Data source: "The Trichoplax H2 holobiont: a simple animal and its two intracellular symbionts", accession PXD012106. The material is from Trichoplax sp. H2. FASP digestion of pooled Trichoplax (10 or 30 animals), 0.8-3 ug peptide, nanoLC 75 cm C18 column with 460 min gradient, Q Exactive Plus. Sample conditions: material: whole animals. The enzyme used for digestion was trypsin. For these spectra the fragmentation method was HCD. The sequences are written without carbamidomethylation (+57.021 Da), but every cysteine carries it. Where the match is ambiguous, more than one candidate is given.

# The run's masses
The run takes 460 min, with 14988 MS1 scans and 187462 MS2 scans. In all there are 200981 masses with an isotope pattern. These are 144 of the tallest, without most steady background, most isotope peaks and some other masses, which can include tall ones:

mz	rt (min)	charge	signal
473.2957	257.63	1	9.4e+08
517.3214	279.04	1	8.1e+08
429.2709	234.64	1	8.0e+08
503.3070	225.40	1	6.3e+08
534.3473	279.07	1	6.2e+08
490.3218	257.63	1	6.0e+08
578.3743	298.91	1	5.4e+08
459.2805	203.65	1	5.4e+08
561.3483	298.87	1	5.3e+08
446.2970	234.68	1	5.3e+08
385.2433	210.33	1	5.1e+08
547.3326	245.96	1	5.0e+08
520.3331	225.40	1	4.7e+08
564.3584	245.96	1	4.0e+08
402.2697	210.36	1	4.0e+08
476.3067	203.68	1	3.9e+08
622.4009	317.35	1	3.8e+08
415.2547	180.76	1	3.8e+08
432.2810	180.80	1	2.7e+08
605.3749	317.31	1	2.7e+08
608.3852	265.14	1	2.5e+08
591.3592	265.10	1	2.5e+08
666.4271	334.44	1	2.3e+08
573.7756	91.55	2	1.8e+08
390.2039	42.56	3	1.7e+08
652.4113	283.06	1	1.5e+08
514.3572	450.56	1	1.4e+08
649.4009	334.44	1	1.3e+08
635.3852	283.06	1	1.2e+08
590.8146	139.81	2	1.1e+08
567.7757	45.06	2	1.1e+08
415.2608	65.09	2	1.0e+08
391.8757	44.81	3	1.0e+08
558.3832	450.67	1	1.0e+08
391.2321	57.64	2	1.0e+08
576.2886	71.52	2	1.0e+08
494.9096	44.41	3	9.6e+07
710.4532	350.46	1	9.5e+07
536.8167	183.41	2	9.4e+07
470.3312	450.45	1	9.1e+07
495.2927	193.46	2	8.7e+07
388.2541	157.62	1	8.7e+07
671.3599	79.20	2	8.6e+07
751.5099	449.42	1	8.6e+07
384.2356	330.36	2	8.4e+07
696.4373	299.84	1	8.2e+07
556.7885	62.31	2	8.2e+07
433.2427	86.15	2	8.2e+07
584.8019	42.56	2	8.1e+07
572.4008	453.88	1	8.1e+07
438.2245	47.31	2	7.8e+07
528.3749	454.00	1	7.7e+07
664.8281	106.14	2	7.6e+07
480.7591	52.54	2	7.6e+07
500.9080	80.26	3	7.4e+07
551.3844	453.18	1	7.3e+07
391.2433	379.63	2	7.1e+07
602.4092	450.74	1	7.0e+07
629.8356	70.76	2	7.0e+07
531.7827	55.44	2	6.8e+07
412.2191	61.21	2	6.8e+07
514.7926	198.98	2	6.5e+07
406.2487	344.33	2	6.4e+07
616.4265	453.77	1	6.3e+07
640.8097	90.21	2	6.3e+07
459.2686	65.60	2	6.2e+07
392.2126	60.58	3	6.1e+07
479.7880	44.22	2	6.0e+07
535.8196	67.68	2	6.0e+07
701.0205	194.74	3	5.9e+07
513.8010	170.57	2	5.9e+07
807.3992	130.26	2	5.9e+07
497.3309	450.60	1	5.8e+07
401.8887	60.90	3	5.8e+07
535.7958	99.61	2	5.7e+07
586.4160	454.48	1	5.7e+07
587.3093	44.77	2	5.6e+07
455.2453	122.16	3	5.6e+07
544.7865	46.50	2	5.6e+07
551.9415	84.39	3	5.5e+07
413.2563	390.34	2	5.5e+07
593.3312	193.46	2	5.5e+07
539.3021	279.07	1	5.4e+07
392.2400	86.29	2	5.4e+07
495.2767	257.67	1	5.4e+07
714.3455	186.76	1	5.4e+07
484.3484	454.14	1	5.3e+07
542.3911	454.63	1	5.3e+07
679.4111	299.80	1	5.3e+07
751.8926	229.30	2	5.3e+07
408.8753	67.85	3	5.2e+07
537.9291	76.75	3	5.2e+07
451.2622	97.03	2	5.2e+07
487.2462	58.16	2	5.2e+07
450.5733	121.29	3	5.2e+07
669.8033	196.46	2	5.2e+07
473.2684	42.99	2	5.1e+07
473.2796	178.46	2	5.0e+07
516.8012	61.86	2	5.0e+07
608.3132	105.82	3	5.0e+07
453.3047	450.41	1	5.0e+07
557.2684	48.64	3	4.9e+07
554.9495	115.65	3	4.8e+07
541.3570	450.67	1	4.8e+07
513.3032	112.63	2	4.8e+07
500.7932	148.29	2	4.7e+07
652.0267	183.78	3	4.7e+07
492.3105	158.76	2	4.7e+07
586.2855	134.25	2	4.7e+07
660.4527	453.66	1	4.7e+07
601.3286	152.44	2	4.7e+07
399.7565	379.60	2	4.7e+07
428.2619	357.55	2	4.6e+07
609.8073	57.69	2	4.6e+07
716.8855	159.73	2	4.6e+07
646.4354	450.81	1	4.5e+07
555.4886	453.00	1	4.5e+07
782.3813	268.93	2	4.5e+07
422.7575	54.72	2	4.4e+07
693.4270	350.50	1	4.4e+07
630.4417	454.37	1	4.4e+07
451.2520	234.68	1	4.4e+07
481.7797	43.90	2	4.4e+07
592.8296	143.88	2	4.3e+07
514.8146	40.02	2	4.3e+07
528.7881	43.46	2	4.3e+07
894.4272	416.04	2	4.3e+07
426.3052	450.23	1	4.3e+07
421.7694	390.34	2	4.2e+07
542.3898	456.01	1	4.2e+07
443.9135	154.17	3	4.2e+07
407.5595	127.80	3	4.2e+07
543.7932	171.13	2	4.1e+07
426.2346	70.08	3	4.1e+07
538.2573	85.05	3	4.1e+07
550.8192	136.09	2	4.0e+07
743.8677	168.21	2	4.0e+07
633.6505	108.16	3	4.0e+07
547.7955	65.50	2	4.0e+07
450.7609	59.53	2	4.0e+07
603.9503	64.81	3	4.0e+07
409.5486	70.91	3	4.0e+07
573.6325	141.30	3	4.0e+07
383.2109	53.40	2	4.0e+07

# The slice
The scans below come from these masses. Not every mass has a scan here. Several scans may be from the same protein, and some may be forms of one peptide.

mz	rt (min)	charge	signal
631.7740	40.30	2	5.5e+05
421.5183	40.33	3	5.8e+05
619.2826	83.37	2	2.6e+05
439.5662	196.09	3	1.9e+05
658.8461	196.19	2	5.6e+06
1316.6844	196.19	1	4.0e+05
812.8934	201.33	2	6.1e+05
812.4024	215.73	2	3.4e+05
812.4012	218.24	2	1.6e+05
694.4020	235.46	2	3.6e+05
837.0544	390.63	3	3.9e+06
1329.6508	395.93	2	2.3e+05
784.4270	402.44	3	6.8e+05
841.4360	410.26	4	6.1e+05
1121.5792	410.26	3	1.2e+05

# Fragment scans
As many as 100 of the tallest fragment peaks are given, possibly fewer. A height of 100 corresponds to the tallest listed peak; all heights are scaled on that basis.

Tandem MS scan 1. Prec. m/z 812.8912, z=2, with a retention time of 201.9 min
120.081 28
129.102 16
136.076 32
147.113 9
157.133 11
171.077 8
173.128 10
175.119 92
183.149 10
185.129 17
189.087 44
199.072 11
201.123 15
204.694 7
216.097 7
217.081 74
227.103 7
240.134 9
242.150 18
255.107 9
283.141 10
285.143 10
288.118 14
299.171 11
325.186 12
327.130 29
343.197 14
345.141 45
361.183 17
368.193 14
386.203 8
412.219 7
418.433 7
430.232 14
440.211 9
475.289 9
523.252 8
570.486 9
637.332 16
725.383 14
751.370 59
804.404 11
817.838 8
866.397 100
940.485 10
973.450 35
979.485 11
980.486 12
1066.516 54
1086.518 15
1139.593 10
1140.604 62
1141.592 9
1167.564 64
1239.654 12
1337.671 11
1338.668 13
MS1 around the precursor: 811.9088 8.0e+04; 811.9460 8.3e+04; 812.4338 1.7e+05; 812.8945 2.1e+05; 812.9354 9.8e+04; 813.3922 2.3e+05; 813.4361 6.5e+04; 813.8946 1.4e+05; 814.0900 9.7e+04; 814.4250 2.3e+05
Potential peptides:
  SEAGLTSLN[+0.9840]NYLADR - probable
Source protein: Elongation factor 1-beta (TRIADDRAFT_36550, B3S869, Trichoplax adhaerens)
Peak identities:
| m/z | ion |
|---|---|
| 175.119 | y1 |
| 361.183 | y3 |
| 637.332 | y5 |
| 751.370 | y6 |
| 866.397 | y7 |
| 979.485 | y8 |
| 1066.516 | y9 |
| 1167.564 | y10 |
| 1337.671 | y12 |
| 217.081 | b2 |
| 288.118 | b3 |
| 345.141 | b4 |
| 199.072 | b2-H2O |
| 327.130 | b4-H2O |
| 440.211 | b5-H2O |
| 189.087 | a2 |
| 157.133 | internal LA-CO |
| 173.128 | internal SL-CO |
| 185.129 | internal LA |
| 201.123 | internal SL |
| 242.150 | internal AGL |
| 343.197 | internal AGLT |
| 136.076 | imm. Y |
| 980.486 | y8 iso1 |
| 1338.668 | y12 iso1 |

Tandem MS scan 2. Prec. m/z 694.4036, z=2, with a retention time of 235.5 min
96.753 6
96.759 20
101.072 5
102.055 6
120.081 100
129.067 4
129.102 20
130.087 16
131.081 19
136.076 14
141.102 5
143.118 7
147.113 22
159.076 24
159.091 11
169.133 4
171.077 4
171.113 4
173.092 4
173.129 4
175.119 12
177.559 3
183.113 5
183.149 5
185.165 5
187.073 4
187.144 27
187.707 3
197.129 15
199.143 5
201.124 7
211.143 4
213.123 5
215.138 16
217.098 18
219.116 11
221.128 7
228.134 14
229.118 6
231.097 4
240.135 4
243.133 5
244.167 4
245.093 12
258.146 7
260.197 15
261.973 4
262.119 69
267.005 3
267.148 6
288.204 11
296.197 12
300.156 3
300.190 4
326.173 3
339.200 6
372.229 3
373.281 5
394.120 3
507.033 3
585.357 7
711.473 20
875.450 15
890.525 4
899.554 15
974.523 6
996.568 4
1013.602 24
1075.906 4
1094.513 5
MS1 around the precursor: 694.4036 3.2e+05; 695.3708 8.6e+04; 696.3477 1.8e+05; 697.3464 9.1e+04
Potential peptides:
  FNLNSTPQILIK - probable
Source protein: Pre-mRNA-processing factor 17 (TRIADDRAFT_26041, B3RYA4, Trichoplax adhaerens)
Peak identities:
| m/z | ion |
|---|---|
| 147.113 | y1 |
| 260.197 | y2 |
| 373.281 | y3 |
| 711.473 | y6 |
| 899.554 | y8 |
| 1013.602 | y9 |
| 262.119 | b2 |
| 129.102 | y1-H2O |
| 130.087 | y1-NH3 |
| 996.568 | y9-NH3 |
| 245.093 | b2-NH3 |
| 339.200 | internal PQI |
| 101.072 | imm. Q |
| 120.081 | imm. F |

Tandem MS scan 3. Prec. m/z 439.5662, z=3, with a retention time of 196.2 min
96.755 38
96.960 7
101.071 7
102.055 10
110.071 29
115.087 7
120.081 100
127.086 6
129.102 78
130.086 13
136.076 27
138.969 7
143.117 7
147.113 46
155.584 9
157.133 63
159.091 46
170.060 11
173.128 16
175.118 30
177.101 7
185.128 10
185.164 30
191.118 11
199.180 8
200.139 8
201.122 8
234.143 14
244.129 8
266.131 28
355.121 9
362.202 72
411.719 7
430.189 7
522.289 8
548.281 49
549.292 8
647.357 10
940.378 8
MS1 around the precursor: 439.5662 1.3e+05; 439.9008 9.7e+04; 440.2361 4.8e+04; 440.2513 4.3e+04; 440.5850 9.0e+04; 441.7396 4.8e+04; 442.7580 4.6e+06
Potential peptides:
  AIEADGLVWGASK - secure
Source protein: Elongation factor 1-beta (TRIADDRAFT_36550, B3S869, Trichoplax adhaerens)
Peak identities:
| m/z | ion |
|---|---|
| 147.113 | y1 |
| 234.143 | y2 |
| 362.202 | y4 |
| 548.281 | y5 |
| 647.357 | y6 |
| 185.128 | b2 |
| 129.102 | y1-H2O |
| 130.086 | y1-NH3 |
| 266.131 | y5-NH3++ |
| 157.133 | a2 |
| 102.055 | imm. E |
| 159.091 | imm. W |

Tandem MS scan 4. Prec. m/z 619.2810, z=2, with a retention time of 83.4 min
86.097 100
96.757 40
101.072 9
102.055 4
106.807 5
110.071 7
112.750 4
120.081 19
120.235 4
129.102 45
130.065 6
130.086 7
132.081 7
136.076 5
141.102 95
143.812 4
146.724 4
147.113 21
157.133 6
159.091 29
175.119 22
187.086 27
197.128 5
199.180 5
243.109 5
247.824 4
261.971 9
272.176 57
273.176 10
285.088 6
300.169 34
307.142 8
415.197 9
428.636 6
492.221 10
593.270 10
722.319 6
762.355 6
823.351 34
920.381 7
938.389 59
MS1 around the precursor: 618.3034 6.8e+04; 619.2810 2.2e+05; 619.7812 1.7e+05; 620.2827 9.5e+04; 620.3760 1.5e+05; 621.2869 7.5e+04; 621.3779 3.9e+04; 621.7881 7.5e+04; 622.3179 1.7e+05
Potential peptides:
  LWDTETGQCK - secure
Source protein: Pre-mRNA-processing factor 17 (TRIADDRAFT_26041, B3RYA4, Trichoplax adhaerens)
Peak identities:
| m/z | ion |
|---|---|
| 147.113 | y1 |
| 307.142 | y2 |
| 492.221 | y4 |
| 593.270 | y5 |
| 722.319 | y6 |
| 823.351 | y7 |
| 938.389 | y8 |
| 300.169 | b2 |
| 415.197 | b3 |
| 129.102 | y1-H2O |
| 130.086 | y1-NH3 |
| 920.381 | y8-H2O |
| 272.176 | a2 |
| 86.097 | imm. L/I |
| 101.072 | imm. Q |
| 102.055 | imm. E |
| 159.091 | imm. W |

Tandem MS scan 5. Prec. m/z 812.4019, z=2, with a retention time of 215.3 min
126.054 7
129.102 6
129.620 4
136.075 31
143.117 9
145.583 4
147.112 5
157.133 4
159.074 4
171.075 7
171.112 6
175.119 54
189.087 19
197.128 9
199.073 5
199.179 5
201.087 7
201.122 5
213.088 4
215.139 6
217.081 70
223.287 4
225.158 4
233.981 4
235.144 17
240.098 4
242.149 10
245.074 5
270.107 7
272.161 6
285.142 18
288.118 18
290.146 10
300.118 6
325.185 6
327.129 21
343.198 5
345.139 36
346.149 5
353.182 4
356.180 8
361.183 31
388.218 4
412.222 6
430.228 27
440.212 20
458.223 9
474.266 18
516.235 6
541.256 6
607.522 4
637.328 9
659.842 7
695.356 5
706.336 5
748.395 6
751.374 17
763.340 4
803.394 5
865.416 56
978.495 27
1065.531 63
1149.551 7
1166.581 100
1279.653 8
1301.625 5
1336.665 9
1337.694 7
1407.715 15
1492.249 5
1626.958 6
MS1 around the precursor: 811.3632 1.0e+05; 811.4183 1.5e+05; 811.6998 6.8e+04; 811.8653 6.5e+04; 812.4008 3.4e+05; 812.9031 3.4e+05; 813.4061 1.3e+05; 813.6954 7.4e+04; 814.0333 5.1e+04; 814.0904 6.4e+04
Against scan 1, this peptide measures about 0.98 Da lighter. The peaks in common include that scan's b2, b3, b4, y1, y3, y5 and y6. Shifted by that mass: that scan's y7 to 865.416, y8 to 978.495, y9 to 1065.531, y10 to 1166.581, y12 to 1336.665.
Potential peptides:
  SEAGLTSLNNYLADR - secure
Source protein: Elongation factor 1-beta (TRIADDRAFT_36550, B3S869, Trichoplax adhaerens)
Peak identities:
| m/z | ion |
|---|---|
| 175.119 | y1 |
| 290.146 | y2 |
| 361.183 | y3 |
| 474.266 | y4 |
| 637.328 | y5 |
| 751.374 | y6 |
| 865.416 | y7 |
| 978.495 | y8 |
| 1065.531 | y9 |
| 1166.581 | y10 |
| 1279.653 | y11 |
| 1336.665 | y12 |
| 1407.715 | y13 |
| 217.081 | b2 |
| 288.118 | b3 |
| 345.139 | b4 |
| 458.223 | b5 |
| 1149.551 | y10-NH3 |
| 659.842 | y12-H2O++ |
| 695.356 | y13-H2O++ |
| 199.073 | b2-H2O |
| 270.107 | b3-H2O |
| 327.129 | b4-H2O |
| 440.212 | b5-H2O |
| 541.256 | b6-H2O |
| 189.087 | a2 |
| 430.228 | a5 |
| 803.394 | p-H2O++ |
| 143.117 | internal GL-CO |
| 171.112 | internal GL |
| 197.128 | internal LT-H2O |
| 201.087 | internal EA |
| 201.122 | internal SL |
| 215.139 | internal LT |
| 242.149 | internal AGL |
| 272.161 | internal GLT |
| 343.198 | internal AGLT |
| 136.075 | imm. Y |

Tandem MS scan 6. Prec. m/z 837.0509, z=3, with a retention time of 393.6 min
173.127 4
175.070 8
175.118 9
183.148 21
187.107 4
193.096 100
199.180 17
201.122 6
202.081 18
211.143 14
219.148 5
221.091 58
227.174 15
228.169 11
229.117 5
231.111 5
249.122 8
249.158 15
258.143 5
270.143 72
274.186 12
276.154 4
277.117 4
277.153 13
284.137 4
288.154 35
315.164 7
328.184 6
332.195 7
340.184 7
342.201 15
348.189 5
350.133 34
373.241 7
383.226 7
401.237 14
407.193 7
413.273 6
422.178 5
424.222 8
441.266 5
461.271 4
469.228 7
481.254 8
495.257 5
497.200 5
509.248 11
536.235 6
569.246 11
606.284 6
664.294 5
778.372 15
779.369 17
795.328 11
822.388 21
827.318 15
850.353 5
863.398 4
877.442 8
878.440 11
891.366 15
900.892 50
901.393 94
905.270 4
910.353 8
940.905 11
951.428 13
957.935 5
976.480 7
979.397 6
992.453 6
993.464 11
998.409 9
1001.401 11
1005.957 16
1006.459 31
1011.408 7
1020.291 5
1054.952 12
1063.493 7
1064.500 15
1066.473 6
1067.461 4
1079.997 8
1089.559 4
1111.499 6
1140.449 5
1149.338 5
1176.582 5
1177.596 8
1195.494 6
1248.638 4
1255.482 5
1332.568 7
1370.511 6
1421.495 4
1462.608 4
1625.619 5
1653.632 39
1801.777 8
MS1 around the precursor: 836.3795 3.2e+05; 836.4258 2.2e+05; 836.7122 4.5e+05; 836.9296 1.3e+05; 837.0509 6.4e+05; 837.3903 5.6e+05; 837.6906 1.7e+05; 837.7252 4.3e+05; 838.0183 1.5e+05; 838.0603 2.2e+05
Potential peptides:
  SSLLLDVKPWDDETDMQEMEK - secure
Source protein: Elongation factor 1-beta (TRIADDRAFT_36550, B3S869, Trichoplax adhaerens)
Peak identities:
| m/z | ion |
|---|---|
| 276.154 | y2 |
| 407.193 | y3 |
| 536.235 | y4 |
| 664.294 | y5 |
| 795.328 | y6 |
| 910.353 | y7 |
| 1011.408 | y8 |
| 1140.449 | y9 |
| 1255.482 | y10 |
| 1370.511 | y11 |
| 1653.632 | y13 |
| 827.318 | y13++ |
| 891.366 | y14++ |
| 940.905 | y15++ |
| 998.409 | y16++ |
| 1054.952 | y17++ |
| 1111.499 | y18++ |
| 175.070 | b2 |
| 288.154 | b3 |
| 401.237 | b4 |
| 258.143 | y2-H2O |
| 497.200 | y8-H2O++ |
| 270.143 | b3-H2O |
| 383.226 | b4-H2O |
| 373.241 | a4 |
| 328.184 | internal LDV |
| 342.201 | internal LLD |
| 441.266 | internal LLDV |

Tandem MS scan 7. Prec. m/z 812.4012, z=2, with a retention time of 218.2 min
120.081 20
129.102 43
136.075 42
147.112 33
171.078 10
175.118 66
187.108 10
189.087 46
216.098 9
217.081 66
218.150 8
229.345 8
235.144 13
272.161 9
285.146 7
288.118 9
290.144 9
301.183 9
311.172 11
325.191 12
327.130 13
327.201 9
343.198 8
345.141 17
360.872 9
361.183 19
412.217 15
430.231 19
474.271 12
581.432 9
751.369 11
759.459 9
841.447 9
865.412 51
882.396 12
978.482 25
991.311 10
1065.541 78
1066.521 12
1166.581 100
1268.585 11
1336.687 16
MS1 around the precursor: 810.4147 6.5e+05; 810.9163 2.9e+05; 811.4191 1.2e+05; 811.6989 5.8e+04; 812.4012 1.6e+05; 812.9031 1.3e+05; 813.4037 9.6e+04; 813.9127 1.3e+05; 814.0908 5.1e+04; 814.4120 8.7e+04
Same precursor as scan 5, but 3 min later. Recurring here: scan 5's y3, y4, y6, y7, y8, y9, y10 and y12.
Potential peptides:
  SEAGLTSLNNYLADR - secure
Source protein: Elongation factor 1-beta (TRIADDRAFT_36550, B3S869, Trichoplax adhaerens)
Peak identities:
| m/z | ion |
|---|---|
| 175.118 | y1 |
| 290.144 | y2 |
| 361.183 | y3 |
| 474.271 | y4 |
| 751.369 | y6 |
| 865.412 | y7 |
| 978.482 | y8 |
| 1065.541 | y9 |
| 1166.581 | y10 |
| 1336.687 | y12 |
| 217.081 | b2 |
| 288.118 | b3 |
| 345.141 | b4 |
| 327.130 | b4-H2O |
| 189.087 | a2 |
| 272.161 | internal GLT |
| 343.198 | internal AGLT |
| 136.075 | imm. Y |

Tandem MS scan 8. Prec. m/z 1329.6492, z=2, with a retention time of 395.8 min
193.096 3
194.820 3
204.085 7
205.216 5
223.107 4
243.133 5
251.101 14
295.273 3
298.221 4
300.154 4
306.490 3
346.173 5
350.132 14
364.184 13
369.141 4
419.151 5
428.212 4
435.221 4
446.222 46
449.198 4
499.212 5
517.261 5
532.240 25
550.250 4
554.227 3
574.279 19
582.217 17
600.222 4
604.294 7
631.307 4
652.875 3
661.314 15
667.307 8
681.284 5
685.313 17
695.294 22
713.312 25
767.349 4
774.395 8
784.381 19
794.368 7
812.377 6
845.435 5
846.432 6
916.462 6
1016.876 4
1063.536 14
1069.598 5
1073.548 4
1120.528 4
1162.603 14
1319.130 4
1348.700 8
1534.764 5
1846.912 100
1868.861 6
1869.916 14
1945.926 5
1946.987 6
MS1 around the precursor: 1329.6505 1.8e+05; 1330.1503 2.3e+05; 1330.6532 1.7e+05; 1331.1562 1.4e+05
Potential peptides:
  SYIEGYVPSQADSVVFAALSGAPSDK - secure
Source protein: Elongation factor 1-beta (TRIADDRAFT_36550, B3S869, Trichoplax adhaerens)
Peak identities:
| m/z | ion |
|---|---|
| 446.222 | y4 |
| 517.261 | y5 |
| 574.279 | y6 |
| 661.314 | y7 |
| 774.395 | y8 |
| 845.435 | y9 |
| 916.462 | y10 |
| 1063.536 | y11 |
| 1162.603 | y12 |
| 1348.700 | y14 |
| 1534.764 | y16 |
| 1846.912 | y19 |
| 251.101 | b2 |
| 364.184 | b3 |
| 550.250 | b5 |
| 713.312 | b6 |
| 812.377 | b7 |
| 428.212 | y4-H2O |
| 346.173 | b3-H2O |
| 532.240 | b5-H2O |
| 695.294 | b6-H2O |
| 794.368 | b7-H2O |
| 223.107 | a2 |
| 685.313 | a6 |
| 784.381 | a7 |
| 243.133 | internal IE |
| 300.154 | internal IEG |
| 350.132 | internal EGY |
| 449.198 | internal EGYV |
| 499.212 | internal PSQAD |

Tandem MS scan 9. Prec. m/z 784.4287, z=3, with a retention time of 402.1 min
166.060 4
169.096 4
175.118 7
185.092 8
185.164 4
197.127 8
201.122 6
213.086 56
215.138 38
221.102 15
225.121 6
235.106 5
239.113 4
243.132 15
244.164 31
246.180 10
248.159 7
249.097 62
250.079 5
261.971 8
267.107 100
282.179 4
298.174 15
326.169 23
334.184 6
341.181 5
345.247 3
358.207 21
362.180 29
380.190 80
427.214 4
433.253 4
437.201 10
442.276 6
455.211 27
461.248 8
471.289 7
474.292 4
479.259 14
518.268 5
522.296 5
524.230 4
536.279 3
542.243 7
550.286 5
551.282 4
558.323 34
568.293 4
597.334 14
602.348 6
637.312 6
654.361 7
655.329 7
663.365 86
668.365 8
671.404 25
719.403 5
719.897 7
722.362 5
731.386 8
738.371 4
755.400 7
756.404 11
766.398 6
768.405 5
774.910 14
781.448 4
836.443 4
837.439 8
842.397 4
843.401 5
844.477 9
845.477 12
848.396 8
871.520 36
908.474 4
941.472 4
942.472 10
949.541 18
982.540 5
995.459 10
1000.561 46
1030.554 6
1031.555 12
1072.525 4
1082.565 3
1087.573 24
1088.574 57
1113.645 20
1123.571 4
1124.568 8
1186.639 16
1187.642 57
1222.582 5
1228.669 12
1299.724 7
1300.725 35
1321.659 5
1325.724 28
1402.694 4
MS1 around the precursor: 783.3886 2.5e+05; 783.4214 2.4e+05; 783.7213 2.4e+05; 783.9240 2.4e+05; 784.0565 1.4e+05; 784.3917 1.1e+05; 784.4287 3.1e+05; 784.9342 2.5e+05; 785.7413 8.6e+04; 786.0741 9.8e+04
Potential peptides: no peptide assigned
Some peaks fit a peptide that may have been co-isolated: EHIVGWLEQEVVK, charge 2, m/z 783.42; its peaks: y2 246.180, b2 267.107, y3 345.247, b3 380.190, y4 474.292, b4 479.259, y5 602.348, b6 722.362, y7 844.477, y8 1030.554, y9 1087.573, y10 1186.639, y11 1299.724

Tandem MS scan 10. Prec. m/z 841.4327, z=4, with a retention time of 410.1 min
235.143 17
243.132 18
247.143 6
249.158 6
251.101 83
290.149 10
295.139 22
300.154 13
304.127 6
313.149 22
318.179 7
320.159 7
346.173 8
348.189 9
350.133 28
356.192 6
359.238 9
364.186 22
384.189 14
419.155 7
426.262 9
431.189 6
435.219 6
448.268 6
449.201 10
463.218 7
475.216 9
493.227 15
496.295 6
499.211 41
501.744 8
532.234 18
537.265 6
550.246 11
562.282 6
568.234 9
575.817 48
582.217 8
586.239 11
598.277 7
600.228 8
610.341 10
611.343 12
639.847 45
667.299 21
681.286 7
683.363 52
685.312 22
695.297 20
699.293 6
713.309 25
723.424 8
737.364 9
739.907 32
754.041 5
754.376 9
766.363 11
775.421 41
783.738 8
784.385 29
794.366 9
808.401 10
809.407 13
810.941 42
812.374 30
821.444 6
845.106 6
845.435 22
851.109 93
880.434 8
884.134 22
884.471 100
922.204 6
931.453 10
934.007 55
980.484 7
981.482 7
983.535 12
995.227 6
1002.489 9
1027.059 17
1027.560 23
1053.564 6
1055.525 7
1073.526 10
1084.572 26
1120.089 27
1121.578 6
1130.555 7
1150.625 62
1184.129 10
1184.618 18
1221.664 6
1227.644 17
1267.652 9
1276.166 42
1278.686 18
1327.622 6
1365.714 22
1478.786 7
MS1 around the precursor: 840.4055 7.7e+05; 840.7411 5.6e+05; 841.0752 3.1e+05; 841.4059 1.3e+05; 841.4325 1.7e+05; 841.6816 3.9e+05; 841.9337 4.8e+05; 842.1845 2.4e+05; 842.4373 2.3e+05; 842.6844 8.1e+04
Against scan 8, this peptide measures about 704.42 Da heavier. The peaks in common include scan 8's b2, b3, b5, b6 and b7. Shifted by that mass: that scan's y4 to 1150.625 (y10 here), y5 to 1221.664 (y11 here), y6 to 1278.686 (y12 here), y7 to 1365.714 (y13 here), y8 to 1478.786 (y14 here).
Potential peptides:
  SYIEGYVPSQADSVVFAALSGAPSDKLNHALR - secure
Source protein: Elongation factor 1-beta (TRIADDRAFT_36550, B3S869, Trichoplax adhaerens)
Peak identities:
| m/z | ion |
|---|---|
| 359.238 | y3 |
| 496.295 | y4 |
| 610.341 | y5 |
| 723.424 | y6 |
| 426.262 | y7++ |
| 1053.564 | y9 |
| 1150.625 | y10 |
| 575.817 | y10++ |
| 1221.664 | y11 |
| 611.343 | y11++ |
| 1278.686 | y12 |
| 639.847 | y12++ |
| 1365.714 | y13 |
| 683.363 | y13++ |
| 1478.786 | y14 |
| 739.907 | y14++ |
| 775.421 | y15++ |
| 810.941 | y16++ |
| 884.471 | y17++ |
| 934.007 | y18++ |
| 983.535 | y19++ |
| 1027.059 | y20++ |
| 1084.572 | y21++ |
| 1120.089 | y22++ |
| 1184.129 | y23++ |
| 1227.644 | y24++ |
| 1276.166 | y25++ |
| 851.109 | y25+++ |
| 884.134 | y26+++ |
| 251.101 | b2 |
| 364.186 | b3 |
| 493.227 | b4 |
| 550.246 | b5 |
| 713.309 | b6 |
| 812.374 | b7 |
| 1267.652 | y25-NH3++ |
| 346.173 | b3-H2O |
| 475.216 | b4-H2O |
| 532.234 | b5-H2O |
| 695.297 | b6-H2O |
| 794.366 | b7-H2O |
| 685.312 | a6 |
| 784.385 | a7 |
| 243.132 | internal IE |
| 247.143 | internal VF |
| 290.149 | internal FAA |
| 295.139 | internal PSQ-H2O |
| 300.154 | internal IEG |
| 313.149 | internal PSQ |
| 318.179 | internal VFA |
| 320.159 | internal GYV |
| 350.133 | internal EGY |
| 384.189 | internal PSQA |
| 449.201 | internal EGYV |
| 463.218 | internal YIEG |
| 499.211 | internal PSQAD |
| 1027.560 | y20++ iso1 |
Another precursor seems to contribute: LAYVALDFEQEMQTAASSSSLEK, charge 3, m/z 840.07; its peaks: b3 348.189, y7 737.364, y8 808.401, y10 980.484

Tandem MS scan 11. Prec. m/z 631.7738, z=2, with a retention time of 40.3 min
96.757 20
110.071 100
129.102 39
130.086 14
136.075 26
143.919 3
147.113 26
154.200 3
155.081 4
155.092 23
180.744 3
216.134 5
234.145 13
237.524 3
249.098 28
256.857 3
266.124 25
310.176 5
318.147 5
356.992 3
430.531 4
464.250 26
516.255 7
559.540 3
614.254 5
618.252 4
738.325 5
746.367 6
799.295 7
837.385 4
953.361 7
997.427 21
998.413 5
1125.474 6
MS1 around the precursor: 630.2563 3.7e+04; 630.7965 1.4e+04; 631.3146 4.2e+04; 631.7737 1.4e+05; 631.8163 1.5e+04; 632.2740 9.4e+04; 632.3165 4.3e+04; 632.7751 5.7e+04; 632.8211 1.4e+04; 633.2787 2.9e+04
Potential peptides:
  HQCVCNPGYK - secure
Source protein: EGF-like domain-containing protein (TRIADDRAFT_5635, B3RZG0, Trichoplax adhaerens)
Peak identities:
| m/z | ion |
|---|---|
| 147.113 | y1 |
| 310.176 | y2 |
| 464.250 | y4 |
| 738.325 | y6 |
| 837.385 | y7 |
| 997.427 | y8 |
| 1125.474 | y9 |
| 266.124 | b2 |
| 799.295 | b6 |
| 953.361 | b8 |
| 129.102 | y1-H2O |
| 130.086 | y1-NH3 |
| 249.098 | b2-NH3 |
| 155.081 | internal PG |
| 110.071 | imm. H |
| 136.075 | imm. Y |

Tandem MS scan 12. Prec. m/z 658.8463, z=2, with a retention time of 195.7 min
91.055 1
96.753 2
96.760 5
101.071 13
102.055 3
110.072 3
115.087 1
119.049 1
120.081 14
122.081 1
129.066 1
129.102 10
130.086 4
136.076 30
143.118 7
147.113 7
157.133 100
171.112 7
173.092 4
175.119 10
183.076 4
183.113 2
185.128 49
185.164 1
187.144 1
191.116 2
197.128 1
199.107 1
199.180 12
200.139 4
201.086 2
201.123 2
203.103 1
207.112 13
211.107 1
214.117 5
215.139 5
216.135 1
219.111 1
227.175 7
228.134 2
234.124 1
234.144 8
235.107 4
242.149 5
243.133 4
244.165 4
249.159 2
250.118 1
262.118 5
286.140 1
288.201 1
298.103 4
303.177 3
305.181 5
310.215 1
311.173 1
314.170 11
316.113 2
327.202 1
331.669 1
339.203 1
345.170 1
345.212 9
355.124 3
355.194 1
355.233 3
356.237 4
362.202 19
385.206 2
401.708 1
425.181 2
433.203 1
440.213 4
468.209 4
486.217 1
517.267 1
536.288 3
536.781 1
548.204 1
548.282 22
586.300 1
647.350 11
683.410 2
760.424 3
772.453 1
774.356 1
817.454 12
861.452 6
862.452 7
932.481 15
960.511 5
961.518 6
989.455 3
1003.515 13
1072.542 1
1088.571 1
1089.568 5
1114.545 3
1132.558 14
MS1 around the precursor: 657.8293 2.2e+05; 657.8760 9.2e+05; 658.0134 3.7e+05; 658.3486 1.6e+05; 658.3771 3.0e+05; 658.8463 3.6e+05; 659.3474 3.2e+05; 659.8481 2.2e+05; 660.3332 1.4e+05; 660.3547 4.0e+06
The same neutral mass as scan 3, in a different charge state and at about the same time. The peaks in common include that scan's b2, y1, y2, y4, y5 and y6.
Potential peptides:
  AIEADGLVWGASK - secure
Source protein: Elongation factor 1-beta (TRIADDRAFT_36550, B3S869, Trichoplax adhaerens)
Peak identities:
| m/z | ion |
|---|---|
| 147.113 | y1 |
| 234.144 | y2 |
| 305.181 | y3 |
| 362.202 | y4 |
| 548.282 | y5 |
| 647.350 | y6 |
| 817.454 | y8 |
| 932.481 | y9 |
| 1003.515 | y10 |
| 1132.558 | y11 |
| 185.128 | b2 |
| 314.170 | b3 |
| 385.206 | b4 |
| 129.102 | y1-H2O |
| 130.086 | y1-NH3 |
| 216.135 | y2-H2O |
| 1114.545 | y11-H2O |
| 157.133 | a2 |
| 101.071 | internal GA-CO |
| 129.066 | internal GA |
| 143.118 | internal GL-CO |
| 171.112 | internal GL |
| 173.092 | internal EA-CO |
| 183.076 | internal EA-H2O |
| 201.086 | internal EA |
| 215.139 | internal IE-CO |
| 243.133 | internal IE |
| 286.140 | internal DGL |
| 298.103 | internal EAD-H2O |
| 316.113 | internal EAD |
| 102.055 | imm. E |

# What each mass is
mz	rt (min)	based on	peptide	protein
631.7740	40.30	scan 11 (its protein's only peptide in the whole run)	HQCVCNPGYK	EGF-like domain-containing protein (B3RZG0) (rests on one peptide)
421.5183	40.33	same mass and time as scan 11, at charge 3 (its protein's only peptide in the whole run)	HQCVCNPGYK	EGF-like domain-containing protein (B3RZG0) (rests on one peptide)
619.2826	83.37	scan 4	LWDTETGQCK	Pre-mRNA-processing factor 17 (B3RYA4)
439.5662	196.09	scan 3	AIEADGLVWGASK	Elongation factor 1-beta (B3S869)
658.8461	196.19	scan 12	AIEADGLVWGASK	Elongation factor 1-beta (B3S869)
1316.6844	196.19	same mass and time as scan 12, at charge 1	AIEADGLVWGASK	Elongation factor 1-beta (B3S869)
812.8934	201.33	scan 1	SEAGLTSLN[+0.9840]NYLADR	Elongation factor 1-beta (B3S869)
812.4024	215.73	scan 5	SEAGLTSLNNYLADR	Elongation factor 1-beta (B3S869)
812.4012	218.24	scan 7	SEAGLTSLNNYLADR	Elongation factor 1-beta (B3S869)
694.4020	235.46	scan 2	FNLNSTPQILIK	Pre-mRNA-processing factor 17 (B3RYA4)
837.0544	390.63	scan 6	SSLLLDVKPWDDETDMQEMEK	Elongation factor 1-beta (B3S869)
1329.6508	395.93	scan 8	SYIEGYVPSQADSVVFAALSGAPSDK	Elongation factor 1-beta (B3S869)
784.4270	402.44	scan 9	unassigned	-
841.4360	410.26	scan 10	SYIEGYVPSQADSVVFAALSGAPSDKLNHALR	Elongation factor 1-beta (B3S869)
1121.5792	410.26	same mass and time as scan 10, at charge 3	SYIEGYVPSQADSVVFAALSGAPSDKLNHALR	Elongation factor 1-beta (B3S869)

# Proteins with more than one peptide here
- Scans 1, 3, 5, 6, 7, 8, 10 and 12: 5 peptides of Elongation factor 1-beta (TRIADDRAFT_36550, B3S869, Trichoplax adhaerens). These scans cover residues 8-54, 133-153 and 157-169 of its 218 residues.
- Scans 2 and 4: 2 peptides of Pre-mRNA-processing factor 17 (TRIADDRAFT_26041, B3RYA4, Trichoplax adhaerens). These scans cover residues 36-47 and 342-351 of its 563 residues.